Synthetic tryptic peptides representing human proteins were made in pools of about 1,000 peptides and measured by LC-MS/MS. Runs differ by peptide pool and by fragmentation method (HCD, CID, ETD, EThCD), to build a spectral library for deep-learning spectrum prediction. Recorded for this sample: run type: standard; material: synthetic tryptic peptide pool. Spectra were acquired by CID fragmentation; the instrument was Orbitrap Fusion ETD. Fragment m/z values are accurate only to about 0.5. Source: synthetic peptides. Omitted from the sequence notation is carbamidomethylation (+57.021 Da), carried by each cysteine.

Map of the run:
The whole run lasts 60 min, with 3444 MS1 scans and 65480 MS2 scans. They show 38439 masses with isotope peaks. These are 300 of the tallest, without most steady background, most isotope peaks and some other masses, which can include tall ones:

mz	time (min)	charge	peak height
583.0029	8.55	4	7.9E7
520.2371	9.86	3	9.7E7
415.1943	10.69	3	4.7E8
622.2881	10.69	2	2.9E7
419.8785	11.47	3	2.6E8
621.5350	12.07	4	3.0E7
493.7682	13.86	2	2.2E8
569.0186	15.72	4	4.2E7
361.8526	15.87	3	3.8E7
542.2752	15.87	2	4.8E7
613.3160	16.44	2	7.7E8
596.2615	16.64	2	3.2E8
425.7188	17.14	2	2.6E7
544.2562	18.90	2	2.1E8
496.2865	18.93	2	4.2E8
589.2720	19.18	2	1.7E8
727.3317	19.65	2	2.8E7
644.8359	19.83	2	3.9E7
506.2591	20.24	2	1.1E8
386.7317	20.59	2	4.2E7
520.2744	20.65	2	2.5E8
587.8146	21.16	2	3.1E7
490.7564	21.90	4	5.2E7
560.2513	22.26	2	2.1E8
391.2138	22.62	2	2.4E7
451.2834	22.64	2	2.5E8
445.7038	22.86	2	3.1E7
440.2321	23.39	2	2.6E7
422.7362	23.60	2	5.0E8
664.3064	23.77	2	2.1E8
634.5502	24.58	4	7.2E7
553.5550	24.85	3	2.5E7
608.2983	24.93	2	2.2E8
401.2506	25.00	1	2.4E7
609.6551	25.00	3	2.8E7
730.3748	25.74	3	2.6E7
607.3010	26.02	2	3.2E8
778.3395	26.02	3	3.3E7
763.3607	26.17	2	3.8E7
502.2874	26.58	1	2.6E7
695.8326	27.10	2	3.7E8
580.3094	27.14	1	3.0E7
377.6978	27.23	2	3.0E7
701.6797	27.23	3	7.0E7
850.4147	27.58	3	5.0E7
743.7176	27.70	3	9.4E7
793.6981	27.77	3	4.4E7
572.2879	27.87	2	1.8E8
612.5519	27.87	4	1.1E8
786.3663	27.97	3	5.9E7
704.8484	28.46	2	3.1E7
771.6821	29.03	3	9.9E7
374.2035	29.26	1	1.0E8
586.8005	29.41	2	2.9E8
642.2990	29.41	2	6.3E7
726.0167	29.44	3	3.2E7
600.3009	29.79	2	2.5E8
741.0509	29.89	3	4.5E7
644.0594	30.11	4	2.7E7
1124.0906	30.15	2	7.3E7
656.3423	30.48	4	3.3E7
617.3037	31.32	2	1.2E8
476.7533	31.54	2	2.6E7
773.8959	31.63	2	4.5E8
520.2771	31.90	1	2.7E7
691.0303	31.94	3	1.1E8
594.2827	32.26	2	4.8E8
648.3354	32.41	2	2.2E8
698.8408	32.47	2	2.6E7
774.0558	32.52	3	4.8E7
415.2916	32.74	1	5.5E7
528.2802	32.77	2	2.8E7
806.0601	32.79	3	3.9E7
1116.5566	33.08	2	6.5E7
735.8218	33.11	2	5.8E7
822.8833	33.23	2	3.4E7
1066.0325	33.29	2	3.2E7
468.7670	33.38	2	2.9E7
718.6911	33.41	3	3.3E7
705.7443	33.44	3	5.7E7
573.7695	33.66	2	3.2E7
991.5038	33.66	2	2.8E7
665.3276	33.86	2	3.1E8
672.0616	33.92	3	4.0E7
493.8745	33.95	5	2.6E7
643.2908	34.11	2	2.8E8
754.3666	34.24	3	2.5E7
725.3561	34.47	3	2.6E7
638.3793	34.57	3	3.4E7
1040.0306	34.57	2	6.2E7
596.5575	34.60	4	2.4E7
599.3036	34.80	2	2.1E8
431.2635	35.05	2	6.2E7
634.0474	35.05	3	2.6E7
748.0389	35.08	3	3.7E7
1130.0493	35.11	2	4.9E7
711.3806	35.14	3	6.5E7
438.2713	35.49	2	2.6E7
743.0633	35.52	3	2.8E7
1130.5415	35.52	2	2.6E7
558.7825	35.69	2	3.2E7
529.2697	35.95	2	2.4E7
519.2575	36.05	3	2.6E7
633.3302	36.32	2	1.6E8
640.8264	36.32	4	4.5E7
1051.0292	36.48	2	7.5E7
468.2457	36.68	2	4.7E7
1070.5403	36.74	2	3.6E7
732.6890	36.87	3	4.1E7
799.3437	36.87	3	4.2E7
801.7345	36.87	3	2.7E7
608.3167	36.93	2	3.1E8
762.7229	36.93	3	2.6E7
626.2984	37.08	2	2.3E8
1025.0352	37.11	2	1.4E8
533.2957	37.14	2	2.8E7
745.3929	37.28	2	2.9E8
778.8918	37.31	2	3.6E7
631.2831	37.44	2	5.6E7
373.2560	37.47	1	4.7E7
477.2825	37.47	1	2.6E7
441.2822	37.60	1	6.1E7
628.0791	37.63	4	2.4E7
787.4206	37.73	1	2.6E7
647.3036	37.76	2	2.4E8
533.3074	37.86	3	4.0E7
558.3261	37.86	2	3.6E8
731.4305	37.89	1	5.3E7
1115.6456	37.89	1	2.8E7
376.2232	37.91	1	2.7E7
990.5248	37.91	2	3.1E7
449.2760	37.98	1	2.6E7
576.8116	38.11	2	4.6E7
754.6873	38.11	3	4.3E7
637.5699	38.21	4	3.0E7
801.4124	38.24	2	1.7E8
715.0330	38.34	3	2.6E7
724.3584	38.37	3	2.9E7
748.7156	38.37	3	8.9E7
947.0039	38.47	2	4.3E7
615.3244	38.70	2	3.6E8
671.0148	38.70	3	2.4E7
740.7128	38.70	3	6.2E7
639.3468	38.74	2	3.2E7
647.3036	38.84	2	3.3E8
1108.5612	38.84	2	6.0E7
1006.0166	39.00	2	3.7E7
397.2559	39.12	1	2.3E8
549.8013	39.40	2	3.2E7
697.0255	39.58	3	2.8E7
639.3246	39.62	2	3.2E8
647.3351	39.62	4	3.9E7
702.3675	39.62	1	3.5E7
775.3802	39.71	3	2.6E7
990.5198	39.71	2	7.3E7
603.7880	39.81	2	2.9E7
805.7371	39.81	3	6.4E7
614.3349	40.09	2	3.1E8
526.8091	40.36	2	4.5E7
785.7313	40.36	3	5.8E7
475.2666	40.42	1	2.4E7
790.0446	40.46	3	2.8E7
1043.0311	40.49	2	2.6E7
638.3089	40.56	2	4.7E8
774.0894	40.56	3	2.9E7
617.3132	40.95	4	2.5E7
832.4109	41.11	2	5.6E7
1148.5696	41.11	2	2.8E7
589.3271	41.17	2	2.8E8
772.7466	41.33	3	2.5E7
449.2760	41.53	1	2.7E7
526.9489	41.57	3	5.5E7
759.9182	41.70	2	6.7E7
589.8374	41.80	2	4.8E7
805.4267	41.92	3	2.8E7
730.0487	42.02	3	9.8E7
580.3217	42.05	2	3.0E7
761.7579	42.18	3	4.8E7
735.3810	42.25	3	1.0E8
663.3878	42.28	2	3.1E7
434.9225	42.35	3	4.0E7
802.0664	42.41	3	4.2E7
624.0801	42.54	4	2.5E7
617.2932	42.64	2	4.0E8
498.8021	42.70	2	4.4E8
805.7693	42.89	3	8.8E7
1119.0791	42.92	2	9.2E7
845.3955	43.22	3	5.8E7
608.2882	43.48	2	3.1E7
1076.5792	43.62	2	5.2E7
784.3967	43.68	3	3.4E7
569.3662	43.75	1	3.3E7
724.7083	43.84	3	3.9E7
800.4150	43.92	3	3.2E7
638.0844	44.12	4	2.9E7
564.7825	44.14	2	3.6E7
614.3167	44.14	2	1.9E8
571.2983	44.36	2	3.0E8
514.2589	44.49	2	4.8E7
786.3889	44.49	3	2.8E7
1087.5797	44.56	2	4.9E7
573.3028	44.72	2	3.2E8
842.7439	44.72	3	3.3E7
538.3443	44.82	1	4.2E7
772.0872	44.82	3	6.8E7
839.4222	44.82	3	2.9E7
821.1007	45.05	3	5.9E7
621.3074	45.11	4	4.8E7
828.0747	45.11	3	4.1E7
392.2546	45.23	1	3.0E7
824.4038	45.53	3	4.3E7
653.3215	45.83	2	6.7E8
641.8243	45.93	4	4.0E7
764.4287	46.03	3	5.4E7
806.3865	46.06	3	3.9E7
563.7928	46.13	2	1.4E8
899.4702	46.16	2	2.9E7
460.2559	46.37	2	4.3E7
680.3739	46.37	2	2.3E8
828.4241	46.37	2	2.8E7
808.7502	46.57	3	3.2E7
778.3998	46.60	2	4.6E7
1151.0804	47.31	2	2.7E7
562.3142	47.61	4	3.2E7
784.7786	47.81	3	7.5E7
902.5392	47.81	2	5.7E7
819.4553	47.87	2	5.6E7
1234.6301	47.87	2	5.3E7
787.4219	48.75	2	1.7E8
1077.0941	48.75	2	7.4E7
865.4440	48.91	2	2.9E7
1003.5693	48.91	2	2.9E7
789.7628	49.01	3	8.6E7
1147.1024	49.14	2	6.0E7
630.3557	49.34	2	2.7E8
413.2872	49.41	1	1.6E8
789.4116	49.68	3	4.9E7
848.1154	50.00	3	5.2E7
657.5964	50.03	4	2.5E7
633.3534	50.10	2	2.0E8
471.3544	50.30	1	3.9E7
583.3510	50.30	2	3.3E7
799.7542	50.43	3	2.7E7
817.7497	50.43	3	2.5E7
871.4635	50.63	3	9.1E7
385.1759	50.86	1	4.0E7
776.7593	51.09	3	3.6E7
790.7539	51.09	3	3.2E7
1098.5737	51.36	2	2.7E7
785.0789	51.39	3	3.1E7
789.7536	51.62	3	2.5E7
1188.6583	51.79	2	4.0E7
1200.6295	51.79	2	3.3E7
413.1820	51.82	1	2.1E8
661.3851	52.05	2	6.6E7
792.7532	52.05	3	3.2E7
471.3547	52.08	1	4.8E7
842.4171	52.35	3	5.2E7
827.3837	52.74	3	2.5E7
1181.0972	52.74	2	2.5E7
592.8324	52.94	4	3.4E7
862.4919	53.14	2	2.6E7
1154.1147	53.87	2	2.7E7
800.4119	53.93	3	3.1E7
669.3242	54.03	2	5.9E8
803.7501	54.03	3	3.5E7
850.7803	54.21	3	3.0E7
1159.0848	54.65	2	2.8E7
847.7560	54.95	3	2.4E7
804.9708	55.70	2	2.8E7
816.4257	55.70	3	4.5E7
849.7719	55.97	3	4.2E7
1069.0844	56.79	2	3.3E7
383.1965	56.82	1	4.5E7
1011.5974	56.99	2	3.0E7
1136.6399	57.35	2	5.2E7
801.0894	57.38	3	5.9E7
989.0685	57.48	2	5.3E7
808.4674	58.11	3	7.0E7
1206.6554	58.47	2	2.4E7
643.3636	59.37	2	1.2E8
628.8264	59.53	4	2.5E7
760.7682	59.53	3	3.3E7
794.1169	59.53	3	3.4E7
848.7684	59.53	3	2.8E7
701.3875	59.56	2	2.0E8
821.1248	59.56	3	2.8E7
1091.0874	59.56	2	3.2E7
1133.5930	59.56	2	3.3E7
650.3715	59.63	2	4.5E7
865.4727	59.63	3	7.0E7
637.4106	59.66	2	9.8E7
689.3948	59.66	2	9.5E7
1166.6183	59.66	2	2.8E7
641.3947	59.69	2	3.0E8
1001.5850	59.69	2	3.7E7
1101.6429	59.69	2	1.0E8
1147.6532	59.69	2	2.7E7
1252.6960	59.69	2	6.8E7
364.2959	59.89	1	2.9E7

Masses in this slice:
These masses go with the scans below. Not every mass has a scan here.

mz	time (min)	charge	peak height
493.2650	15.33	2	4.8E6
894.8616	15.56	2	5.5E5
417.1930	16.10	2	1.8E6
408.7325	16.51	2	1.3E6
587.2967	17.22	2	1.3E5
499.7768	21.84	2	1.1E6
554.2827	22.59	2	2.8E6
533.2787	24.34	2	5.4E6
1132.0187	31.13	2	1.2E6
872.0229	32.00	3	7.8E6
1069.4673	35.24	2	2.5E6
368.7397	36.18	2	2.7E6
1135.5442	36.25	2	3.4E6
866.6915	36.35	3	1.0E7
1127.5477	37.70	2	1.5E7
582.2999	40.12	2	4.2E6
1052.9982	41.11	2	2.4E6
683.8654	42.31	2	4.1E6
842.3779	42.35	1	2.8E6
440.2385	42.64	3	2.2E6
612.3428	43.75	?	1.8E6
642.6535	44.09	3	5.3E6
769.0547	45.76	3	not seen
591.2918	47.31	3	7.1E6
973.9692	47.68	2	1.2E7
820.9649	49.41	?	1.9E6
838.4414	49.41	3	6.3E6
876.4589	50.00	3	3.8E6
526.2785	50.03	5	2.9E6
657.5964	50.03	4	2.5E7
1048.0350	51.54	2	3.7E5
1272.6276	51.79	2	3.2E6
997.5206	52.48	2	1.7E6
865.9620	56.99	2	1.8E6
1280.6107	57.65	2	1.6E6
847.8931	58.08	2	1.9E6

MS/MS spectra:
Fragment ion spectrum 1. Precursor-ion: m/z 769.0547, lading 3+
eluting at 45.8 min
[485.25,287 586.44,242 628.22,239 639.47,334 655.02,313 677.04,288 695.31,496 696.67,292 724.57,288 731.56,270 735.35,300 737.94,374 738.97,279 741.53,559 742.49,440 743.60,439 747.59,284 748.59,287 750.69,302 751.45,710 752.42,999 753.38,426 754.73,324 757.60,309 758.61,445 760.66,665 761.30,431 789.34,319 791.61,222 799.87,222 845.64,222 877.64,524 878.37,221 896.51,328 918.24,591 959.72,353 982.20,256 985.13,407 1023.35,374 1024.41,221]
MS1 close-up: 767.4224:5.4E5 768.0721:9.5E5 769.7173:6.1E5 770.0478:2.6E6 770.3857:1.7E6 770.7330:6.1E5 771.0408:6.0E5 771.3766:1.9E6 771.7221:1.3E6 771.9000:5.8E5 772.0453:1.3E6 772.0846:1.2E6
Ion assignments: -
Suggested sequence: none found

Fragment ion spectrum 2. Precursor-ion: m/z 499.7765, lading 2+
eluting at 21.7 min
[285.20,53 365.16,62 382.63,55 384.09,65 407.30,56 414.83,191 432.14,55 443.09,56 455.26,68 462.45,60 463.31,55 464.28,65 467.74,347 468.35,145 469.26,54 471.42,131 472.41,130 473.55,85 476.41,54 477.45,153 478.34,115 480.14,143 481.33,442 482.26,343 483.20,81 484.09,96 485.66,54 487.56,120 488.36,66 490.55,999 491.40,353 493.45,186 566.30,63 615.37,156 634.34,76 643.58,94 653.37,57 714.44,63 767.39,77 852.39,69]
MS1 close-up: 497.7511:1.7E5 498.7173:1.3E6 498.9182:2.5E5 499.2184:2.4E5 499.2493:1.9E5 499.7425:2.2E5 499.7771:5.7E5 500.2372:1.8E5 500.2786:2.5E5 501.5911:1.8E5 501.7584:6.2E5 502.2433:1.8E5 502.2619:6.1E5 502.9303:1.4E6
Ion assignments:
y3 +AM[Oxidation]K: 365.16
y5 +HI: 615.37
y6 +V: 714.44
y7²⁺ +N: 414.83
y8²⁺ +L: 471.42
b3 +GLN: 285.20
b4 +V: 384.09
b6 +HI: 634.34
b8 +AM[Oxidation]: 852.39
precursor-H2O²⁺: 490.55
Suggested sequence: GLNVHIAM[Oxidation]K - 0.99

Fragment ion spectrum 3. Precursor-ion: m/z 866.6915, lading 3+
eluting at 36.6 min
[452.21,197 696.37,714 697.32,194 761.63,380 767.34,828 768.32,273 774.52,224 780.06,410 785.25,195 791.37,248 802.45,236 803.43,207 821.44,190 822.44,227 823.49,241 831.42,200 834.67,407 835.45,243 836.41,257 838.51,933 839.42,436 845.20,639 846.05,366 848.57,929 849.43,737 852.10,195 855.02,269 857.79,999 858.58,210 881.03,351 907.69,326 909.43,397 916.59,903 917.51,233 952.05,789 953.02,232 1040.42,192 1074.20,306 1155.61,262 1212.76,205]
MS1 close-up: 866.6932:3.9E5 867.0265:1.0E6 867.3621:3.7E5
Ion assignments:
y3 +YNR: 452.21
y5 +DE: 696.37
y6 +A: 767.34
y7 +A: 838.51
y8 +A: 909.43
y9 +M: 1040.42
b12²⁺: 780.06
b13²⁺ +M: 845.20
b14²⁺ +A: 881.03
b15²⁺ +A: 916.59
b16²⁺ +A: 952.05
b18²⁺ +DE: 1074.20
b19²⁺ +Y: 1155.61
b20²⁺ +N: 1212.76
y7-NH3: 821.44
b13-H2O²⁺: 836.41
b6-H2O or y13²⁺: 774.52
y5+i: 697.32
y6+i: 768.32
Suggested sequence: ELDDYREESEEYMAAADEYNR - 0.99

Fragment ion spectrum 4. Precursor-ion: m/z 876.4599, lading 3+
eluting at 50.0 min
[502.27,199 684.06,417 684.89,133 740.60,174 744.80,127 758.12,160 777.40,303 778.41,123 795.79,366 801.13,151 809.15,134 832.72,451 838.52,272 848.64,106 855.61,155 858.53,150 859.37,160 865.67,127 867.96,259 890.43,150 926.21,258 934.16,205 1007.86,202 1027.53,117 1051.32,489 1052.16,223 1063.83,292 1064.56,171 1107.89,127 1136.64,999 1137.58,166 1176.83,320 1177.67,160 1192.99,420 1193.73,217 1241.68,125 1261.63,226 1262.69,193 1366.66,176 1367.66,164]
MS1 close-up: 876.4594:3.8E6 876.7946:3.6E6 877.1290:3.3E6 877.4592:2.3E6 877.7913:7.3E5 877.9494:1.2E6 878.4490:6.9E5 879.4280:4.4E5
Ion assignments:
y4: 502.27
y6 +FQ: 777.40
y7 +I: 890.43
y8 +H: 1027.53
y11 +PEL: 1366.66
y11²⁺: 684.06
y12²⁺ +L: 740.60
y13²⁺ +H: 809.15
y14²⁺ +L: 865.67
y15²⁺ +H: 934.16
y16²⁺ +F: 1007.86
y17²⁺ +S: 1051.32
y18²⁺ +L: 1107.89
y19³⁺ +G: 758.12
y20²⁺ +L: 1192.99
y20³⁺: 795.79
b11: 1261.63
b13²⁺ +PE: 744.80
b14²⁺ +L: 801.13
b16²⁺ +HI: 926.21
b18²⁺ +FQ: 1063.83
b20²⁺ +PE: 1176.83
y6+i: 778.41
b11+i: 1262.69
y11+i: 1367.66
Suggested sequence: DQLGLSFHLHLPELHIFQPEEK - 0.99

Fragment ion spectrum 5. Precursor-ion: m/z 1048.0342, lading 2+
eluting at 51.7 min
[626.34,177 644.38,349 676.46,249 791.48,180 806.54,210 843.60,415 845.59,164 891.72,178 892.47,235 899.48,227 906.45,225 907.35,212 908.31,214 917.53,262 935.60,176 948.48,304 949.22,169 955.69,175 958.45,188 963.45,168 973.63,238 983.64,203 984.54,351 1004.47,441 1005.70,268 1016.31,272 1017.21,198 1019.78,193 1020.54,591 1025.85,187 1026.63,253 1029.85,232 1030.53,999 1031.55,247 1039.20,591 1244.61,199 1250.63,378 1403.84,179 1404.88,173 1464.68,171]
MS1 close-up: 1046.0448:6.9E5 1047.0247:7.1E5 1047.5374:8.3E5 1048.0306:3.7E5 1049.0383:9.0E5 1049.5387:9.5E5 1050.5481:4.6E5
Ion assignments: -
Suggested sequence: none found

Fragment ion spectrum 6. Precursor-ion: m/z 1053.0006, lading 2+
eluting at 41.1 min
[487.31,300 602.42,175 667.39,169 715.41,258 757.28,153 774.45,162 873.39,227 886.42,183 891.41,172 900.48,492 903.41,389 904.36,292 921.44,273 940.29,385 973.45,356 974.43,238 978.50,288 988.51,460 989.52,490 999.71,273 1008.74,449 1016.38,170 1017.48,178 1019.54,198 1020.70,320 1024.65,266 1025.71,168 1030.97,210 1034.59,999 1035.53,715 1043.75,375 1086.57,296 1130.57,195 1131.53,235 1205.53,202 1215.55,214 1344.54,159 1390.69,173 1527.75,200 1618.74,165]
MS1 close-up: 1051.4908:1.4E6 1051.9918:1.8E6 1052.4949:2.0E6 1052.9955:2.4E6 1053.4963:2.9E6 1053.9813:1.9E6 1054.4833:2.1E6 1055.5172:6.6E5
Ion assignments:
y4: 487.31
y5 +D: 602.42
y6 +L: 715.41
y8 +GQ: 900.48
y9 +W: 1086.57
y10 +E: 1215.55
y11 +E: 1344.54
b9: 1019.54
b10 +W: 1205.53
b12 +GQ: 1390.69
b14 +LD: 1618.74
b8-NH3: 873.39
precursor-H2O²⁺: 1043.75
Suggested sequence: VAVDFTQEEWGQLDSPQR - 0.90

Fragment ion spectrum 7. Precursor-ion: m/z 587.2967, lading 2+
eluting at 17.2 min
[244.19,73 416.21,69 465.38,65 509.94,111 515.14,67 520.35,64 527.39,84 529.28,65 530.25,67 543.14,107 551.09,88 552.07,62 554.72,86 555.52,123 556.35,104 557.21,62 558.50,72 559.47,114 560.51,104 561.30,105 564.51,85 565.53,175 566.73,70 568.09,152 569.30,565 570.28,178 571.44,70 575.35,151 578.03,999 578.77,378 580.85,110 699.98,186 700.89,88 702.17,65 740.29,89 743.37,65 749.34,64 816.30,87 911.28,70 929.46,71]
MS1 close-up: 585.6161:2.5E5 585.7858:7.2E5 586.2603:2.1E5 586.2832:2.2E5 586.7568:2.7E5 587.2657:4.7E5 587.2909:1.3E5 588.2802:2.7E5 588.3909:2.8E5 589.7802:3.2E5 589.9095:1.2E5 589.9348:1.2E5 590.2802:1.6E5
Ion assignments: -
Suggested sequence: no reliable match

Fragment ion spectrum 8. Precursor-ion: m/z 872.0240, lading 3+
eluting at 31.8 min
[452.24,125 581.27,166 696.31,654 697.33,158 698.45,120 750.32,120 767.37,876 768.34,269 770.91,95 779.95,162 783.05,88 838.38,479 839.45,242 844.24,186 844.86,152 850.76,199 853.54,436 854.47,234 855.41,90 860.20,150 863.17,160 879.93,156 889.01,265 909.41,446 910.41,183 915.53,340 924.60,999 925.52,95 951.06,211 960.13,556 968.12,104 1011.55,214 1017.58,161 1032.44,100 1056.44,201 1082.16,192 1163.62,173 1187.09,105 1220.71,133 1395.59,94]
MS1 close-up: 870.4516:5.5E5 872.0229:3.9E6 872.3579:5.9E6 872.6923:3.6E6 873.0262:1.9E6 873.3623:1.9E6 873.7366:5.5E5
Relative to scan 3, this peptide measures about 16.00 Da heavier. Shared peaks include scan 3's b12²⁺, y3, y5, y6, y7 and y8. Shifted by that mass, divided by the ion's charge: scan 3's b13²⁺ to 853.54, b14²⁺ to 889.01, b15²⁺ to 924.60, b16²⁺ to 960.13, b18²⁺ to 1082.16.
Ion assignments:
y3 +YNR: 452.24
y4 +E: 581.27
y5 +D: 696.31
y6 +A: 767.37
y7 +A: 838.38
y8 +A: 909.41
y9 +M[Oxidation]: 1056.44
y13²⁺: 783.05
b11: 1395.59
b12²⁺ +Y: 779.95
b13²⁺ +M[Oxidation]: 853.54
b14²⁺ +A: 889.01
b15²⁺ +A: 924.60
b16²⁺ +A: 960.13
b17²⁺ +D: 1017.58
b18²⁺ +E: 1082.16
b19²⁺ +Y: 1163.62
b20²⁺ +N: 1220.71
y6-NH3: 750.32
b8-H2O: 1032.44
b12-H2O²⁺: 770.91
b14-H2O²⁺: 879.93
b15-H2O²⁺: 915.53
b16-H2O²⁺: 951.06
y5+i: 697.33
y6+i: 768.34
y7+i: 839.45
y8+i: 910.41
Suggested sequence: ELDDYREESEEYM[Oxidation]AAADEYNR - 0.99

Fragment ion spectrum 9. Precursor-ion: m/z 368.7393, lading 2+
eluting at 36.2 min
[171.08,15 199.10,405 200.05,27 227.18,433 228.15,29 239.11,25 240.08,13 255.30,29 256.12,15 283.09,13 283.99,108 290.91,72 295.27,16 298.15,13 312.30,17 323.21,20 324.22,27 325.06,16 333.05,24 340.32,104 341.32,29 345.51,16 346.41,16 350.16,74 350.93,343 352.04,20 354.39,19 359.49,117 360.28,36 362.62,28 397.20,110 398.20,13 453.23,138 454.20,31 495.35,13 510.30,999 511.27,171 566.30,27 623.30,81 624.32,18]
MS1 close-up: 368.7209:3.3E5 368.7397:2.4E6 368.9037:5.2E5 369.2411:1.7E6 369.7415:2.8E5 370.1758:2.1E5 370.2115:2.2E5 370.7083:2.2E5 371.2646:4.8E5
Ion assignments:
y3 +HGA: 283.99
y4 +L: 397.20
y5 +L: 510.30
y6 +L: 623.30
b2 +LL: 227.18
b3 +L: 340.32
b4 +L: 453.23
a2 or y4²⁺: 199.10
precursor-H2O²⁺: 359.49
y4+i: 398.20
b4+i: 454.20
y5+i: 511.27
y6+i: 624.32
Suggested sequence: LLLLHGA - 0.99

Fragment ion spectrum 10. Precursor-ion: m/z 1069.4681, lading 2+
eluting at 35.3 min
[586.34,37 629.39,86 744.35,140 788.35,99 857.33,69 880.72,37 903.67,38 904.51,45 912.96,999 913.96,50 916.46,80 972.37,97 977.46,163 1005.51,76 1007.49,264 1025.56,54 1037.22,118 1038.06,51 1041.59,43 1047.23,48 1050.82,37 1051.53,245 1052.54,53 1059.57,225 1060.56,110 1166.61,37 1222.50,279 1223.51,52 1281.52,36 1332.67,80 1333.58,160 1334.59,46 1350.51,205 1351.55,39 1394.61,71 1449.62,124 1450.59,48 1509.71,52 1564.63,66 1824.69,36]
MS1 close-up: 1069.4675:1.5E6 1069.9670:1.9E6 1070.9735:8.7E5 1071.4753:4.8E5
Ion assignments:
y5: 629.39
y6 +D: 744.35
y7 +I: 857.33
y8 +D: 972.37
y9 +S: 1059.57
y10 +Y: 1222.50
y11 +Q: 1350.51
y12 +V: 1449.62
y13 +D: 1564.63
y15 +PY: 1824.69
y15²⁺: 912.96
b7: 788.35
b8 +Q: 916.46
b10 +YS: 1166.61
b11 +D: 1281.52
b12 +I: 1394.61
b13 +D: 1509.71
y11-H2O: 1332.67
y11-NH3: 1333.58
a9: 1051.53
y10+i: 1223.51
y11-NH3+i: 1334.59
y11+i: 1351.55
y12+i: 1450.59
Suggested sequence: AEIPYDVQYSDIDYM[Oxidation]DGK - 0.99

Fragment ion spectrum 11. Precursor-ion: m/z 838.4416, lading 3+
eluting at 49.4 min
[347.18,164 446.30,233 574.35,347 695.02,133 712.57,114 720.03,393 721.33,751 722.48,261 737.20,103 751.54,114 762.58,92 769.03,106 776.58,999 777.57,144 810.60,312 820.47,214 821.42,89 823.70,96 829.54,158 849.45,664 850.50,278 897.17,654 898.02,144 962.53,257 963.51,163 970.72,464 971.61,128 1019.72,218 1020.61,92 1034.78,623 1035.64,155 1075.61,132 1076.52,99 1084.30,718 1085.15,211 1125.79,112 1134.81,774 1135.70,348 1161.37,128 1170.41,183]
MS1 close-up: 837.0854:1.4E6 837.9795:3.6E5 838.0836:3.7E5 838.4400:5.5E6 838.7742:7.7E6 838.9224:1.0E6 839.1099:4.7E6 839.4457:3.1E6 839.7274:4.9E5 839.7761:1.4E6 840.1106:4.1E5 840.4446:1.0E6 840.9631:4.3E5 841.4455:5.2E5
Ion assignments:
y3 +TAR: 347.18
y4 +V: 446.30
y5 +Q: 574.35
y6 +F: 721.33
y7 +Q: 849.45
y8 +L: 962.53
y9 +L: 1075.61
y17²⁺: 1019.72
b12²⁺: 720.03
b13²⁺ +L: 776.58
b15²⁺ +LQ: 897.17
b16²⁺ +F: 970.72
b17²⁺ +Q: 1034.78
b18²⁺ +V: 1084.30
b19²⁺ +T: 1134.81
b20²⁺ +A: 1170.41
b19-H2O²⁺: 1125.79
y6+i: 722.48
y7+i: 850.50
y8+i: 963.51
y9+i: 1076.52
Suggested sequence: YALQPLDHEELELLQFQVTAR - 0.99

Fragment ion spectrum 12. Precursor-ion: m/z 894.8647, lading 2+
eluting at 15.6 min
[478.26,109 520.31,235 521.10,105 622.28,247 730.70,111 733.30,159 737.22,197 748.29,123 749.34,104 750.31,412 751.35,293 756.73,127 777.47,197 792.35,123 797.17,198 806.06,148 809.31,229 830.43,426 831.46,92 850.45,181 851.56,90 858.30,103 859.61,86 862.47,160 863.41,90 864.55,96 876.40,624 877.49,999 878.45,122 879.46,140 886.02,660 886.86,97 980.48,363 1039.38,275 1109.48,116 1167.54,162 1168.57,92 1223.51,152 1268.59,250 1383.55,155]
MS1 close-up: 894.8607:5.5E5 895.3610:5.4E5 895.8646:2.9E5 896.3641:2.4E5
Ion assignments:
y6: 622.28
y7 +K: 750.31
y8 +E: 879.46
y9 +T: 980.48
y10 +E: 1109.48
y11 +N: 1223.51
y12 +C: 1383.55
y13²⁺ +E: 756.73
b6: 809.31
b8 +TE: 1039.38
b9 +K: 1167.54
b10 +T: 1268.59
b13²⁺ +GNN: 777.47
b14²⁺ +G: 806.06
y7-NH3: 733.30
b6-NH3: 792.35
precursor-H2O²⁺: 886.02
b9+i: 1168.57
Suggested sequence: LYECNETEKTGNNGC - 0.99

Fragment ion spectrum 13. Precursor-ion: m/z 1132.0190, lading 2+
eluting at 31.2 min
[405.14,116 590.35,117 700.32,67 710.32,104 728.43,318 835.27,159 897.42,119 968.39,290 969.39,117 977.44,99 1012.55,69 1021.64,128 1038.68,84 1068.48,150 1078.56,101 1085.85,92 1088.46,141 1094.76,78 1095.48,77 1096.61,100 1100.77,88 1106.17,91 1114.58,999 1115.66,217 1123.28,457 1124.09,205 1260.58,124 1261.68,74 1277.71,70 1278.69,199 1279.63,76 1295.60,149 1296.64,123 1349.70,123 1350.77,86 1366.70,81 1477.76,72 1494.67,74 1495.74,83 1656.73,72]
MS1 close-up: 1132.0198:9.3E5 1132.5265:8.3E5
Ion assignments:
y8: 897.42
y9 +A: 968.39
y20²⁺: 1068.48
b10: 1095.48
b12 +SI: 1295.60
b13 +A: 1366.70
b14 +Q: 1494.67
b20²⁺: 1094.76
b9-NH3: 977.44
b10-NH3: 1078.56
b12-H2O: 1277.71
b12-NH3: 1278.69
b13-NH3: 1349.70
b14-NH3: 1477.76
precursor-H2O²⁺: 1123.28
y9+i: 969.39
b12-NH3+i: 1279.63
b12+i: 1296.64
b13-NH3+i: 1350.77
b14+i: 1495.74
Suggested sequence: QNTLGHNTQTSIAQDFSSEQG - 0.90

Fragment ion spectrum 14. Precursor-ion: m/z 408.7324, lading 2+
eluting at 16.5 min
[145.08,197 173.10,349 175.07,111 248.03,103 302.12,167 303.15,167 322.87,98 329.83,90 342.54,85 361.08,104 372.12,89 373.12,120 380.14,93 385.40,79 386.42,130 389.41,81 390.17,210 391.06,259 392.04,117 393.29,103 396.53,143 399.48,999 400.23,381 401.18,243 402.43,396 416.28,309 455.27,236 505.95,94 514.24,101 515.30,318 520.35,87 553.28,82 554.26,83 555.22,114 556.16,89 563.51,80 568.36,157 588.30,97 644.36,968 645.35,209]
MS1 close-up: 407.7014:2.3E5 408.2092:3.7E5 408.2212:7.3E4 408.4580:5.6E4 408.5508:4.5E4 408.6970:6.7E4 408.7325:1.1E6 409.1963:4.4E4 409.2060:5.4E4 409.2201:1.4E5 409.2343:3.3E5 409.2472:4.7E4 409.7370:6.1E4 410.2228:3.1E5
Ion assignments:
y1 +R: 175.07
y2 +Q: 303.15
y3 +L: 416.28
y4 +V: 515.30
y5 +E: 644.36
y5²⁺: 322.87
b2 +TA: 173.10
b3 +E: 302.12
b5 +VL: 514.24
a2: 145.08
precursor-H2O²⁺: 399.48
y5+i: 645.35
Suggested sequence: TAEVLQR - 0.99

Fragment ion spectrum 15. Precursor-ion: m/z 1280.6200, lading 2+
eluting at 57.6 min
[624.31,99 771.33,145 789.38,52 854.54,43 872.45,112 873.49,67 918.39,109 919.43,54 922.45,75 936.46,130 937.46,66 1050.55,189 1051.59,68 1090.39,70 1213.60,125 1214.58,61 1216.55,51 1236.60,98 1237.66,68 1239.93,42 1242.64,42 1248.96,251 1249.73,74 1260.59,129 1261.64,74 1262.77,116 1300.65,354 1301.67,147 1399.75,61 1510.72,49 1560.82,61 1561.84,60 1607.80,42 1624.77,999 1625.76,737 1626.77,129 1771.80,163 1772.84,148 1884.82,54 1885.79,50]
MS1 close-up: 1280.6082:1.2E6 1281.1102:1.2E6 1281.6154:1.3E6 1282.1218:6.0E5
Ion assignments:
y8: 922.45
y10 +GA: 1050.55
y11 +Y: 1213.60
y12 +S: 1300.65
y13 +V: 1399.75
y15 +PQ: 1624.77
y16 +M[Oxidation]: 1771.80
y17 +L: 1884.82
b6: 789.38
b7 +M[Oxidation]: 936.46
b10 +PQV: 1260.59
y15-NH3: 1607.80
b6-H2O: 771.33
b7-H2O: 918.39
b10-H2O: 1242.64
b7+i: 937.46
y10+i: 1051.59
y11+i: 1214.58
b10+i: 1261.64
y12+i: 1301.67
y15+i: 1625.76
y16+i: 1772.84
y17+i: 1885.79
Suggested sequence: FFSFFLM[Oxidation]PQVSYGASM[Oxidation]ELLSAR - 0.90

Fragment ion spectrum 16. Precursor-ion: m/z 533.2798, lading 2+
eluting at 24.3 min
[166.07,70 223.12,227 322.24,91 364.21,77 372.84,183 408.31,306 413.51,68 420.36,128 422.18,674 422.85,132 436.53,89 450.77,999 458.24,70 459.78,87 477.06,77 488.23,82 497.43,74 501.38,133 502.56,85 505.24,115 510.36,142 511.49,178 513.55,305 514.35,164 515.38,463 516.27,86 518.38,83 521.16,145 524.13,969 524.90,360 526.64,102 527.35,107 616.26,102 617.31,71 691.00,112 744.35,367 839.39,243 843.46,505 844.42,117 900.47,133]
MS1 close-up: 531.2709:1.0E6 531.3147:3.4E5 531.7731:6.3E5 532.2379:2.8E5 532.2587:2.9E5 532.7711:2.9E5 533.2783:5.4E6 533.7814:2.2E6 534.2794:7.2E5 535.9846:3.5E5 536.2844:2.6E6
Ion assignments:
y1 +F: 166.07
y2 +G: 223.12
y3 +V: 322.24
y7: 839.39
y7²⁺: 420.36
y8²⁺ +I: 477.06
b3 +LIH: 364.21
b4 +H: 501.38
b5 +D: 616.26
b6 +Q: 744.35
b6²⁺: 372.84
b7 +V: 843.46
b7²⁺: 422.18
b8 +G: 900.47
b8²⁺: 450.77
precursor-H2O²⁺: 524.13
b7+i: 844.42
Suggested sequence: LIHHDQVGF - 0.99

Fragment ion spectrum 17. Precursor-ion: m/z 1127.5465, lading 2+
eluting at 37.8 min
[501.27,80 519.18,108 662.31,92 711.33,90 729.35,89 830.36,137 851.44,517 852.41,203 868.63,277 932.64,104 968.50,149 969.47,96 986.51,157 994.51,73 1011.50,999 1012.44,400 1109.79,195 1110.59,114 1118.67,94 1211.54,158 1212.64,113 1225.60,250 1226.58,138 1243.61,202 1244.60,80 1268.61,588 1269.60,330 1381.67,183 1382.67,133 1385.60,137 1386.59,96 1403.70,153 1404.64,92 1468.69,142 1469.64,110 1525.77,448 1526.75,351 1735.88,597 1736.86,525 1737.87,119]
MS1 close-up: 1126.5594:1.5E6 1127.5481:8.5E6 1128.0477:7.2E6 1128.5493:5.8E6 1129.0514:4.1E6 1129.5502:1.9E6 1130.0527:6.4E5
Ion assignments:
y8: 851.44
y9 +C: 1011.50
y11 +SI: 1211.54
y12 +G: 1268.61
y13 +L: 1381.67
y14 +S: 1468.69
y15 +G: 1525.77
y17 +PI: 1735.88
y17²⁺: 868.63
y18²⁺ +Q: 932.64
b5: 519.18
b7 +PI: 729.35
b10 +GSL: 986.51
b13 +GSI: 1243.61
b14 +C: 1403.70
y9-NH3: 994.51
b5-H2O: 501.27
b7-H2O: 711.33
b10-H2O: 968.50
b13-H2O: 1225.60
b14-H2O: 1385.60
precursor-H2O²⁺: 1118.67
y8+i: 852.41
y9+i: 1012.44
y11+i: 1212.64
b13+i: 1244.60
y12+i: 1269.60
y13+i: 1382.67
b14-H2O+i: 1386.59
b14+i: 1404.64
y14+i: 1469.64
y15+i: 1526.75
y17+i: 1736.86
Suggested sequence: MTGTQPIGSLGSICPNSYGSVK - 0.90

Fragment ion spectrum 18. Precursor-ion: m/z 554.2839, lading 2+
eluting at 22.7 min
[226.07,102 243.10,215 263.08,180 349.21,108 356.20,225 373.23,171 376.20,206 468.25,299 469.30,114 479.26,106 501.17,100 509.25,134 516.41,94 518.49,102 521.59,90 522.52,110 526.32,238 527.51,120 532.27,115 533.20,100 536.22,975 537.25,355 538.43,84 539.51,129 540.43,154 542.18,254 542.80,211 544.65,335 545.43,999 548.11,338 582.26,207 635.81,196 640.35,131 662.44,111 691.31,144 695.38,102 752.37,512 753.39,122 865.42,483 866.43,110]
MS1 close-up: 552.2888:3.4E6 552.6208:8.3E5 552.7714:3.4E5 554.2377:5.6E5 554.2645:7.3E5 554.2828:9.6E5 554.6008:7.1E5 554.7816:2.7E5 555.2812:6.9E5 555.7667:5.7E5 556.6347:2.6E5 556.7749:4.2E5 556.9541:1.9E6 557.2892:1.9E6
Ion assignments:
y4: 468.25
y5 +N: 582.26
y6 +L: 695.38
y7 +G: 752.37
y8 +L: 865.42
b3 +NQL: 356.20
b5 +GL: 526.32
b6 +N: 640.35
b2-NH3: 226.07
b5-NH3: 509.25
y2 or b2: 243.10
precursor-H2O²⁺: 545.43
y4+i: 469.30
y7+i: 753.39
y8+i: 866.43
Suggested sequence: NQLGLNPQSH - 0.99

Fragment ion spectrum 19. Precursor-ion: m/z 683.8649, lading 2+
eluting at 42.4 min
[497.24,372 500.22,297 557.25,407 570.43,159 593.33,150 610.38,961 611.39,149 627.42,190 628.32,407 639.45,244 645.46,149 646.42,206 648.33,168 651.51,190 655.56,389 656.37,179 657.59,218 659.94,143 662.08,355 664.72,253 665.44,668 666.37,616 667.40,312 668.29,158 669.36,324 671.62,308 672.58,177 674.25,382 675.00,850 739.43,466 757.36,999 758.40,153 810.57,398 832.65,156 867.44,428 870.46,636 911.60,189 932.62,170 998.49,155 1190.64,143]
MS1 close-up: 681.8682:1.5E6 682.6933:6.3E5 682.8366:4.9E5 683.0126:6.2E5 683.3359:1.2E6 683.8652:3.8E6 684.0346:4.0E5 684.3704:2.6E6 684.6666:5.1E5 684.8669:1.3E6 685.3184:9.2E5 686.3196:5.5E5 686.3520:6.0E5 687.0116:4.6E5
Ion assignments:
y5: 500.22
y6 +G: 557.25
y7 +A: 628.32
y8 +E: 757.36
y9 +I: 870.46
y10 +Q: 998.49
b5: 497.24
b6 +I: 610.38
b7 +E: 739.43
b8 +A: 810.57
b9 +G: 867.44
b12 +PPE: 1190.64
b6-NH3: 593.33
precursor-H2O²⁺: 675.00
b6+i: 611.39
y8+i: 758.40
Suggested sequence: AALLQIEAGPPESA - 0.99

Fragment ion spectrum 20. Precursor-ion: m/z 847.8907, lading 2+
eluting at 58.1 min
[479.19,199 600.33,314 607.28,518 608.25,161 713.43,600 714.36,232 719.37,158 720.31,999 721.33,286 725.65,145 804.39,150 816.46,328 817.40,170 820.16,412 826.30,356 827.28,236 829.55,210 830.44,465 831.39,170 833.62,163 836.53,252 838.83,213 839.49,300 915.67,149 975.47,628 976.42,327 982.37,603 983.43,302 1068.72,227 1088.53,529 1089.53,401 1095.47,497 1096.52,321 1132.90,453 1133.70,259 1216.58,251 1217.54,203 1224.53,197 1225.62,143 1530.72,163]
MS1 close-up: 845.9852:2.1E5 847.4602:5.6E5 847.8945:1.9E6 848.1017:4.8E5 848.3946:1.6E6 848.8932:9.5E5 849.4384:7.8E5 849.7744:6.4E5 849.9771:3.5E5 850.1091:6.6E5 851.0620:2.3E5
Ion assignments:
y4: 479.19
y5 +Q: 607.28
y6 +L: 720.31
y8 +MM: 982.37
y9 +L: 1095.47
y10 +E: 1224.53
b5: 600.33
b6 +L: 713.43
b8 +MM: 975.47
b9 +L: 1088.53
b10 +Q: 1216.58
precursor-H2O²⁺: 838.83
y5+i: 608.25
b6+i: 714.36
y6+i: 721.33
b8+i: 976.42
y8+i: 983.43
b9+i: 1089.53
y9+i: 1096.52
b10+i: 1217.54
y10+i: 1225.62
Suggested sequence: EDLLELMMLQNAQM[Oxidation] - 0.90

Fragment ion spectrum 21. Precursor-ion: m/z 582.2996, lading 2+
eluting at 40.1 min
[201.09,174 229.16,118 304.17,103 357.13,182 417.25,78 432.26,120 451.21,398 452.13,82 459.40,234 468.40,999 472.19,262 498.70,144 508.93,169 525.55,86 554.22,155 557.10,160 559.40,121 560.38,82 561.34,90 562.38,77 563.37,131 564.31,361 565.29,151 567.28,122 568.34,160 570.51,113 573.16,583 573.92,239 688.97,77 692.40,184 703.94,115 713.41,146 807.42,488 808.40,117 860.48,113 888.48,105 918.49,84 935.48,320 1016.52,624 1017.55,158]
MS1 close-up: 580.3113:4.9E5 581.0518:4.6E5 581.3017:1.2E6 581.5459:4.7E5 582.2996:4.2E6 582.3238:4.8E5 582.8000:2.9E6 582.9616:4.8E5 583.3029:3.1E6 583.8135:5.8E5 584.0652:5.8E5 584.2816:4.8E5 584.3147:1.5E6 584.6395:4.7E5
Ion assignments:
y3 +GVE: 304.17
y4 +F: 451.21
y6 +LK: 692.40
y7 +D: 807.42
y8 +Q: 935.48
y8²⁺: 468.40
b2 +DI: 229.16
b3 +Q: 357.13
b4 +D: 472.19
b6 +LK: 713.41
b7 +F: 860.48
b9 +GV: 1016.52
b9²⁺: 508.93
y5-H2O: 561.34
y8-NH3: 918.49
b5-H2O: 567.28
b5-NH3: 568.34
a2: 201.09
b8²⁺ or y8-H2O²⁺: 459.40
precursor-H2O²⁺: 573.16
y4+i: 452.13
y7+i: 808.40
b9+i: 1017.55
Suggested sequence: DIQDLKFGVE - 0.99

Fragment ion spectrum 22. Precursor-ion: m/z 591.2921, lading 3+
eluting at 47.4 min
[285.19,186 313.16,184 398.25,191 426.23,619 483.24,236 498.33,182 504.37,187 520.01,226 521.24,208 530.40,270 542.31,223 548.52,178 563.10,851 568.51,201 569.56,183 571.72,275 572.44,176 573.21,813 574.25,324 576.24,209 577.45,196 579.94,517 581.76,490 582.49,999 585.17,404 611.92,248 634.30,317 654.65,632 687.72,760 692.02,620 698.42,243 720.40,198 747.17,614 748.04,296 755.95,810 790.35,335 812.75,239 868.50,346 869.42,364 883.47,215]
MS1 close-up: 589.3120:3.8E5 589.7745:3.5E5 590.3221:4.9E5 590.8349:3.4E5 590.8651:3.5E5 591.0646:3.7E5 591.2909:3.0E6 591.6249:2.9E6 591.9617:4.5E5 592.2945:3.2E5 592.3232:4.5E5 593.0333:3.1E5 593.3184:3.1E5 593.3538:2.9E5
Ion assignments:
y5: 634.30
y7 +GV: 790.35
y10²⁺ +GVL: 530.40
y11²⁺ +Y: 611.92
y12²⁺ +C: 692.02
y13²⁺ +Q: 755.95
y13³⁺: 504.37
y14²⁺ +N: 812.75
y14³⁺: 542.31
b7: 869.42
b7-H2O²⁺: 426.23
Suggested sequence: FNQCYGVLGVLDHLH - 0.99

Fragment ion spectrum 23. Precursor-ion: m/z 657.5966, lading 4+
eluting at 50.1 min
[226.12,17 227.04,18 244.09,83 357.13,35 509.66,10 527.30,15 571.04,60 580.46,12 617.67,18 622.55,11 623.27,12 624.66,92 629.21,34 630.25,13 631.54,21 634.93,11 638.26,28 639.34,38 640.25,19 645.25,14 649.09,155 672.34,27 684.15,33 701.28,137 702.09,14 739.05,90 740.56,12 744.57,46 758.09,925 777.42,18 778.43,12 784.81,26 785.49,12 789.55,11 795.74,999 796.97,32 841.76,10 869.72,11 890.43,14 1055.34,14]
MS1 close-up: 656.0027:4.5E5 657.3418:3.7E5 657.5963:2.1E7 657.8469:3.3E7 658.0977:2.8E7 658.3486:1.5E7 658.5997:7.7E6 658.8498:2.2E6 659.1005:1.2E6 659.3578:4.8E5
The same neutral mass as scan 4, in a different charge state and at about the same time. Recurring here: scan 4's b13²⁺, y11²⁺, y19³⁺ and y20³⁺.
Ion assignments:
y9²⁺: 571.04
y11²⁺ +PE: 684.15
y16³⁺: 672.34
y17³⁺ +S: 701.28
y18³⁺ +L: 739.05
y19³⁺ +G: 758.09
y20³⁺ +L: 795.74
b2 +DQ: 244.09
b3 +L: 357.13
b11²⁺: 631.54
b13²⁺ +PE: 744.57
b20³⁺: 784.81
Suggested sequence: DQLGLSFHLHLPELHIFQPEEK - 0.99

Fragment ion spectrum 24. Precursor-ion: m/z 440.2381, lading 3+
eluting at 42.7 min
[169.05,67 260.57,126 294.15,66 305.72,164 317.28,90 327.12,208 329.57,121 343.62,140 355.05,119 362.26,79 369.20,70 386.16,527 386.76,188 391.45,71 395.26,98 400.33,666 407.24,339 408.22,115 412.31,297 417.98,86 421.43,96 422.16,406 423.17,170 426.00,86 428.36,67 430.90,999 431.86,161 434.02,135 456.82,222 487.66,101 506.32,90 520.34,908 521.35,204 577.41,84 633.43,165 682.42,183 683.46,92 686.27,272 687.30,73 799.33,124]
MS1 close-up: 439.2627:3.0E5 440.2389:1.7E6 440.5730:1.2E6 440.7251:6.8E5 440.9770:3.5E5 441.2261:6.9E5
Ion assignments:
y2 +KF: 294.15
y3 +L: 407.24
y4 +L: 520.34
y5 +I: 633.43
y5²⁺: 317.28
y8²⁺ +SCM: 506.32
b4: 395.26
b6 +CM: 686.27
b6²⁺: 343.62
b7 +I: 799.33
b7²⁺: 400.33
b8²⁺ +L: 456.82
b10²⁺ +LK: 577.41
b7-H2O²⁺: 391.45
y3+i: 408.22
y4+i: 521.35
b6+i: 687.30
Suggested sequence: AVHSCMILLKF - 0.99

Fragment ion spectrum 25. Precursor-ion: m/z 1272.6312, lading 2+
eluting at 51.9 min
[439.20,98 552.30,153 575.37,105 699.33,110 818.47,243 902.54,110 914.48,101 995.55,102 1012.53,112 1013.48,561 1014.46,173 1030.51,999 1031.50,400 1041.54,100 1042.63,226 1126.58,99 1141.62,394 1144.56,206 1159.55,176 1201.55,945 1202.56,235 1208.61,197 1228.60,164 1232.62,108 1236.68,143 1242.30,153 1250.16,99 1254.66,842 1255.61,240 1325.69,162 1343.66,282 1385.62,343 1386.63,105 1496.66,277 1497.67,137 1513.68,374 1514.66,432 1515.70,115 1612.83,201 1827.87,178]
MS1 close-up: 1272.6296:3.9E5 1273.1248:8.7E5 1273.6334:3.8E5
Ion assignments:
y4: 575.37
y6 +GW: 818.47
y8 +PD: 1030.51
y9 +N: 1144.56
y10 +G: 1201.55
y12 +IA: 1385.62
y13 +Q: 1513.68
y14 +V: 1612.83
y16 +SQ: 1827.87
b10: 1159.55
b12 +IA: 1343.66
b14 +GN: 1514.66
y8-H2O: 1012.53
y9-H2O: 1126.58
b6-H2O: 699.33
b9-H2O: 1013.48
b10-H2O: 1141.62
b11-H2O: 1254.66
b12-H2O: 1325.69
b8-H2O or y16²⁺: 914.48
y13-NH3 or b14-H2O: 1496.66
y10+i: 1202.56
y12+i: 1386.63
b14+i: 1515.70
Suggested sequence: EPFTLESQVQIAGNPDGWEWIK - 0.90

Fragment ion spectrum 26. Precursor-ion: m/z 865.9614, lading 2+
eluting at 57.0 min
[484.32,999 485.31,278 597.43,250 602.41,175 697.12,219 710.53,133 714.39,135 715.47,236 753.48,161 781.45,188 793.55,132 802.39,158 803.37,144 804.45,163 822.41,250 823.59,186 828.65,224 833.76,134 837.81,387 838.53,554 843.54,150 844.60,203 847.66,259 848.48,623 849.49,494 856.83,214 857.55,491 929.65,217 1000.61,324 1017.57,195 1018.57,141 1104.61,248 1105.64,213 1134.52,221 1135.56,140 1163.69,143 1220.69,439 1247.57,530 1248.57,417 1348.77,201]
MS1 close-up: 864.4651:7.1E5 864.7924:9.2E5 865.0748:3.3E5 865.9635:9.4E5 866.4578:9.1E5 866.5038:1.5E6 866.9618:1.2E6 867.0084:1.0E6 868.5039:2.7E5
Ion assignments:
y4: 484.32
y5 +I: 597.43
y6 +L: 710.53
y7 +F: 857.55
y8 +C: 1017.57
y9 +S: 1104.61
b7: 714.39
b10 +CFL: 1134.52
b11 +I: 1247.57
precursor-H2O²⁺: 856.83
y4+i: 485.31
y8+i: 1018.57
y9+i: 1105.64
b10+i: 1135.56
b11+i: 1248.57
Suggested sequence: PDTEALSCFLIPVLR - 0.90

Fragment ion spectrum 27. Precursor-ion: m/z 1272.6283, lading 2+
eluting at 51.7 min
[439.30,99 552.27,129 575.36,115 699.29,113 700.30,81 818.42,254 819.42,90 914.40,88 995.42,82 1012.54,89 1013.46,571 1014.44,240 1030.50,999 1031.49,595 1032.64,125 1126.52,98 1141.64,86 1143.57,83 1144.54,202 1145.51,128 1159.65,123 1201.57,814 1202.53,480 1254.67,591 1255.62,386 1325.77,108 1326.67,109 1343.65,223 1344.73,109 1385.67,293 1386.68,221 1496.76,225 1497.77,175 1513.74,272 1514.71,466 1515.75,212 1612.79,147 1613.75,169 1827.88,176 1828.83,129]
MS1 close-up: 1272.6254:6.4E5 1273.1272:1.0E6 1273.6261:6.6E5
Same precursor as scan 25 and at about the same time. Recurring here: that scan's y6, y8, y9, y10, y12, y13, y14 and y16.
Ion assignments:
y4: 575.36
y6 +GW: 818.42
y8 +PD: 1030.50
y9 +N: 1144.54
y10 +G: 1201.57
y12 +IA: 1385.67
y13 +Q: 1513.74
y14 +V: 1612.79
y16 +SQ: 1827.88
b12: 1343.65
b14 +GN: 1514.71
y8-H2O: 1012.54
y9-H2O: 1126.52
b6-H2O: 699.29
b8-H2O: 914.40
b9-H2O: 1013.46
b10-H2O: 1141.64
b11-H2O: 1254.67
b12-NH3: 1326.67
b14-H2O: 1496.76
b10 or y20²⁺: 1159.65
y6+i: 819.42
y9+i: 1145.51
y10+i: 1202.53
b11-H2O+i: 1255.62
b12+i: 1344.73
y12+i: 1386.68
b14-H2O+i: 1497.77
b14+i: 1515.75
y14+i: 1613.75
y16+i: 1828.83
Suggested sequence: EPFTLESQVQIAGNPDGWEWIK - 0.90

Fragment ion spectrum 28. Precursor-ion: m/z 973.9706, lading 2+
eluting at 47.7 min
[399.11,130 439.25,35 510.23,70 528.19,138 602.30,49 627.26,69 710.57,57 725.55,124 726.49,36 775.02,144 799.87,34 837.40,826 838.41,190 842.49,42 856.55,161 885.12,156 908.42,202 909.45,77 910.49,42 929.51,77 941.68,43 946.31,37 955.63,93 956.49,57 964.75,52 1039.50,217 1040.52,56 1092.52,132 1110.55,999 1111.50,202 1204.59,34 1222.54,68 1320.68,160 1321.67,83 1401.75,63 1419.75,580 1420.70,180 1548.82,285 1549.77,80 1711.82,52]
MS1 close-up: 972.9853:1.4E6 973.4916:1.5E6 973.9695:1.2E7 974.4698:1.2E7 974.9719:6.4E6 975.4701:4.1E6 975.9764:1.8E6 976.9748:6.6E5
Ion assignments:
y3 +YGC: 399.11
y4 +E: 528.19
y5 +V: 627.26
y7 +PL: 837.40
y8 +A: 908.42
b9: 1039.50
b10 +A: 1110.55
b12 +PL: 1320.68
b13 +V: 1419.75
b13²⁺: 710.57
b14 +E: 1548.82
b14²⁺: 775.02
b15 +Y: 1711.82
b15²⁺: 856.55
b16²⁺ +G: 885.12
y4-H2O: 510.23
b10-H2O: 1092.52
b13-H2O: 1401.75
y7+i: 838.41
b9+i: 1040.52
b10+i: 1111.50
b13+i: 1420.70
b14+i: 1549.77
Suggested sequence: EAAIQLHEFAPLVEYGC - 0.99

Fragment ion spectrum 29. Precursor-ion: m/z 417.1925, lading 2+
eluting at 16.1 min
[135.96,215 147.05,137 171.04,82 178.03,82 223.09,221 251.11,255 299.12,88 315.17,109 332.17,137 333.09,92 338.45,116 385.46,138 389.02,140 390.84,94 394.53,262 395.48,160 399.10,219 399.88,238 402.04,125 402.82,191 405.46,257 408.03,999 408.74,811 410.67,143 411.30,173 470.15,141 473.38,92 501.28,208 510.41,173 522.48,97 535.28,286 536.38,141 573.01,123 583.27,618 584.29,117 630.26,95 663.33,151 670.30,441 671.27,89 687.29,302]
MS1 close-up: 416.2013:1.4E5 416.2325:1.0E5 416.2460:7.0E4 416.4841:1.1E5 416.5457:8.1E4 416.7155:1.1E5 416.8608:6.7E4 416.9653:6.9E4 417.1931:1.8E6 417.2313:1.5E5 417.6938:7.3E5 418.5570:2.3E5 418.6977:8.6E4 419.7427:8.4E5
Ion assignments:
y1 +Q: 147.05
y3 +EG: 333.09
y4 +H: 470.15
y5 +I: 583.27
y6 +S: 670.30
b2 +YS: 251.11
b4 +IH: 501.28
b5 +E: 630.26
b6 +G: 687.29
a2: 223.09
precursor-H2O²⁺: 408.03
y5+i: 584.29
y6+i: 671.27
Suggested sequence: YSIHEGQ - 0.99

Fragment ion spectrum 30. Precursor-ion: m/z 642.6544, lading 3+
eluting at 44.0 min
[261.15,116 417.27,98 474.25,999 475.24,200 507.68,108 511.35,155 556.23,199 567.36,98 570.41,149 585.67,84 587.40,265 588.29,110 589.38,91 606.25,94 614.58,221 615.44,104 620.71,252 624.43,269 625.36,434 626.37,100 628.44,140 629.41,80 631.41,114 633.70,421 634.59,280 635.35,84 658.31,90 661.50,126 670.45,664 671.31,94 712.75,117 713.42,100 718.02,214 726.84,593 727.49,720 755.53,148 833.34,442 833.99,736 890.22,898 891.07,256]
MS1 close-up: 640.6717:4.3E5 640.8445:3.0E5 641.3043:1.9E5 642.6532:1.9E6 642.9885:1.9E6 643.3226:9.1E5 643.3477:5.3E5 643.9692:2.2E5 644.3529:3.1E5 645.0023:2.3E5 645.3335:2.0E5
Ion assignments:
y2 +LE: 261.15
y3 +R: 417.27
y4 +G: 474.25
y5 +L: 587.40
y6 +A: 658.31
b12²⁺: 670.45
b13²⁺ +L: 726.84
b14²⁺ +G: 755.53
b15²⁺ +R: 833.34
b15³⁺: 556.23
b16²⁺ +L: 890.22
b12-H2O²⁺: 661.50
b13-H2O²⁺: 718.02
b10²⁺ or y5-NH3: 570.41
y4+i: 475.24
y5+i: 588.29
Suggested sequence: SELEHSVDLEEALGRLE - 0.90

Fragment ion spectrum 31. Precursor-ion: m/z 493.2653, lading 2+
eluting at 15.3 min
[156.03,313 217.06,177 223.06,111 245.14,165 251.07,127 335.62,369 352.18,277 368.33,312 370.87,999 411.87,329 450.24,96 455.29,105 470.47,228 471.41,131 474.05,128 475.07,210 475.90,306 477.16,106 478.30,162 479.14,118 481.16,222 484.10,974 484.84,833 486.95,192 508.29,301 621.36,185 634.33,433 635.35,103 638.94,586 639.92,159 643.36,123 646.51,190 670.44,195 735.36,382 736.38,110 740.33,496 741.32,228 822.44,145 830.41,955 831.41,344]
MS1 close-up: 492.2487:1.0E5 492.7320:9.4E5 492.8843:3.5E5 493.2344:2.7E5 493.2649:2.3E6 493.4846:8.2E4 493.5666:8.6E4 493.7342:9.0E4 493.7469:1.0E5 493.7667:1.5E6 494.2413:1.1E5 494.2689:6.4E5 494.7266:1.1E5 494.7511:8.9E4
Ion assignments:
y1 +H: 156.03
y3 +PV: 352.18
y4 +R: 508.29
y5 +L: 621.36
y6 +N: 735.36
y6²⁺: 368.33
y7 +S: 822.44
y7²⁺: 411.87
b2 +YS: 251.07
b4 +NL: 478.30
b5 +R: 634.33
b7 +PV: 830.41
a2: 223.06
a4: 450.24
precursor-H2O²⁺: 484.10
b5+i: 635.35
y6+i: 736.38
b7+i: 831.41
Suggested sequence: YSNLRPVH - 0.99

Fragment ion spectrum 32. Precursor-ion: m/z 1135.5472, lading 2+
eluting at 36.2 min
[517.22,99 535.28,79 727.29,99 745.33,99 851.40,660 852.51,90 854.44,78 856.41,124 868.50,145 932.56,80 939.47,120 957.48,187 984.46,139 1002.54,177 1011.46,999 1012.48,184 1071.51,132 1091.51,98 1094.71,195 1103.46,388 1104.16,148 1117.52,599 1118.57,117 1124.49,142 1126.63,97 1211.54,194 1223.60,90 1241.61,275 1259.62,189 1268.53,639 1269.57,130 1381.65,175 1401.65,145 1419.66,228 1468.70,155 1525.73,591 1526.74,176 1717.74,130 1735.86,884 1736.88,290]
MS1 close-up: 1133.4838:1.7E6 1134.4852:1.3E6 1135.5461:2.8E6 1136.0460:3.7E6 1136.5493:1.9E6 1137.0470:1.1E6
Against scan 17, this peptide measures about 16.00 Da heavier. Shared peaks include that scan's y11, y12, y13, y14, y15, y17, y17²⁺ and y18²⁺. Shifted by that mass: that scan's b7 to 745.33, b10 to 1002.54, b13 to 1259.62, b14 to 1419.66.
Ion assignments:
y8: 851.40
y9 +C: 1011.46
y10 +I: 1124.49
y11 +S: 1211.54
y12 +G: 1268.53
y13 +L: 1381.65
y14 +S: 1468.70
y15 +G: 1525.73
y17 +PI: 1735.86
y17²⁺: 868.50
y18²⁺ +Q: 932.56
b7: 745.33
b10 +GSL: 1002.54
b13 +GSI: 1259.62
b14 +C: 1419.66
b17 +PNS: 1717.74
b5-H2O: 517.22
b7-H2O: 727.29
b10-H2O: 984.46
b13-H2O: 1241.61
b14-H2O: 1401.65
precursor-H2O²⁺: 1126.63
y8+i: 852.51
y9+i: 1012.48
y12+i: 1269.57
y15+i: 1526.74
y17+i: 1736.88
Suggested sequence: M[Oxidation]TGTQPIGSLGSICPNSYGSVK - 0.99

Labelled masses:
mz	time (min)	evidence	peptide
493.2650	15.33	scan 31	YSNLRPVH
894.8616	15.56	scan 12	LYECNETEKTGNNGC
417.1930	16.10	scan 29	YSIHEGQ
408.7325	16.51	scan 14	TAEVLQR
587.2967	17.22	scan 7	unassigned
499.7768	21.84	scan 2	GLNVHIAM[Oxidation]K
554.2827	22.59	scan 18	NQLGLNPQSH
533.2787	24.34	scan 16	LIHHDQVGF
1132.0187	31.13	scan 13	QNTLGHNTQTSIAQDFSSEQG
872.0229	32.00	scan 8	ELDDYREESEEYM[Oxidation]AAADEYNR
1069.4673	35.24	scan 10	AEIPYDVQYSDIDYM[Oxidation]DGK
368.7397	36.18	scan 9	LLLLHGA
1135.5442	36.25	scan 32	M[Oxidation]TGTQPIGSLGSICPNSYGSVK
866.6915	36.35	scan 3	ELDDYREESEEYMAAADEYNR
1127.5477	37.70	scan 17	MTGTQPIGSLGSICPNSYGSVK
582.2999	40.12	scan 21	DIQDLKFGVE
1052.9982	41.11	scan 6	VAVDFTQEEWGQLDSPQR
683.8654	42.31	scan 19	AALLQIEAGPPESA
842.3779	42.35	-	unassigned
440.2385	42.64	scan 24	AVHSCMILLKF
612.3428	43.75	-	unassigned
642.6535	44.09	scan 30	SELEHSVDLEEALGRLE
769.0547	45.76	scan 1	unassigned
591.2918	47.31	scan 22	FNQCYGVLGVLDHLH
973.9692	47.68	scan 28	EAAIQLHEFAPLVEYGC
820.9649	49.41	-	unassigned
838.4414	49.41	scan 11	YALQPLDHEELELLQFQVTAR
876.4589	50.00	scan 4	DQLGLSFHLHLPELHIFQPEEK
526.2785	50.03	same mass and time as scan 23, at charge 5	DQLGLSFHLHLPELHIFQPEEK
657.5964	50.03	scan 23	DQLGLSFHLHLPELHIFQPEEK
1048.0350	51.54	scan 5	unassigned
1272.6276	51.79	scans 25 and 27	EPFTLESQVQIAGNPDGWEWIK
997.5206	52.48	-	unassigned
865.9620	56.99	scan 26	PDTEALSCFLIPVLR
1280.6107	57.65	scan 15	FFSFFLM[Oxidation]PQVSYGASM[Oxidation]ELLSAR
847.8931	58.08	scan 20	EDLLELMMLQNAQM[Oxidation]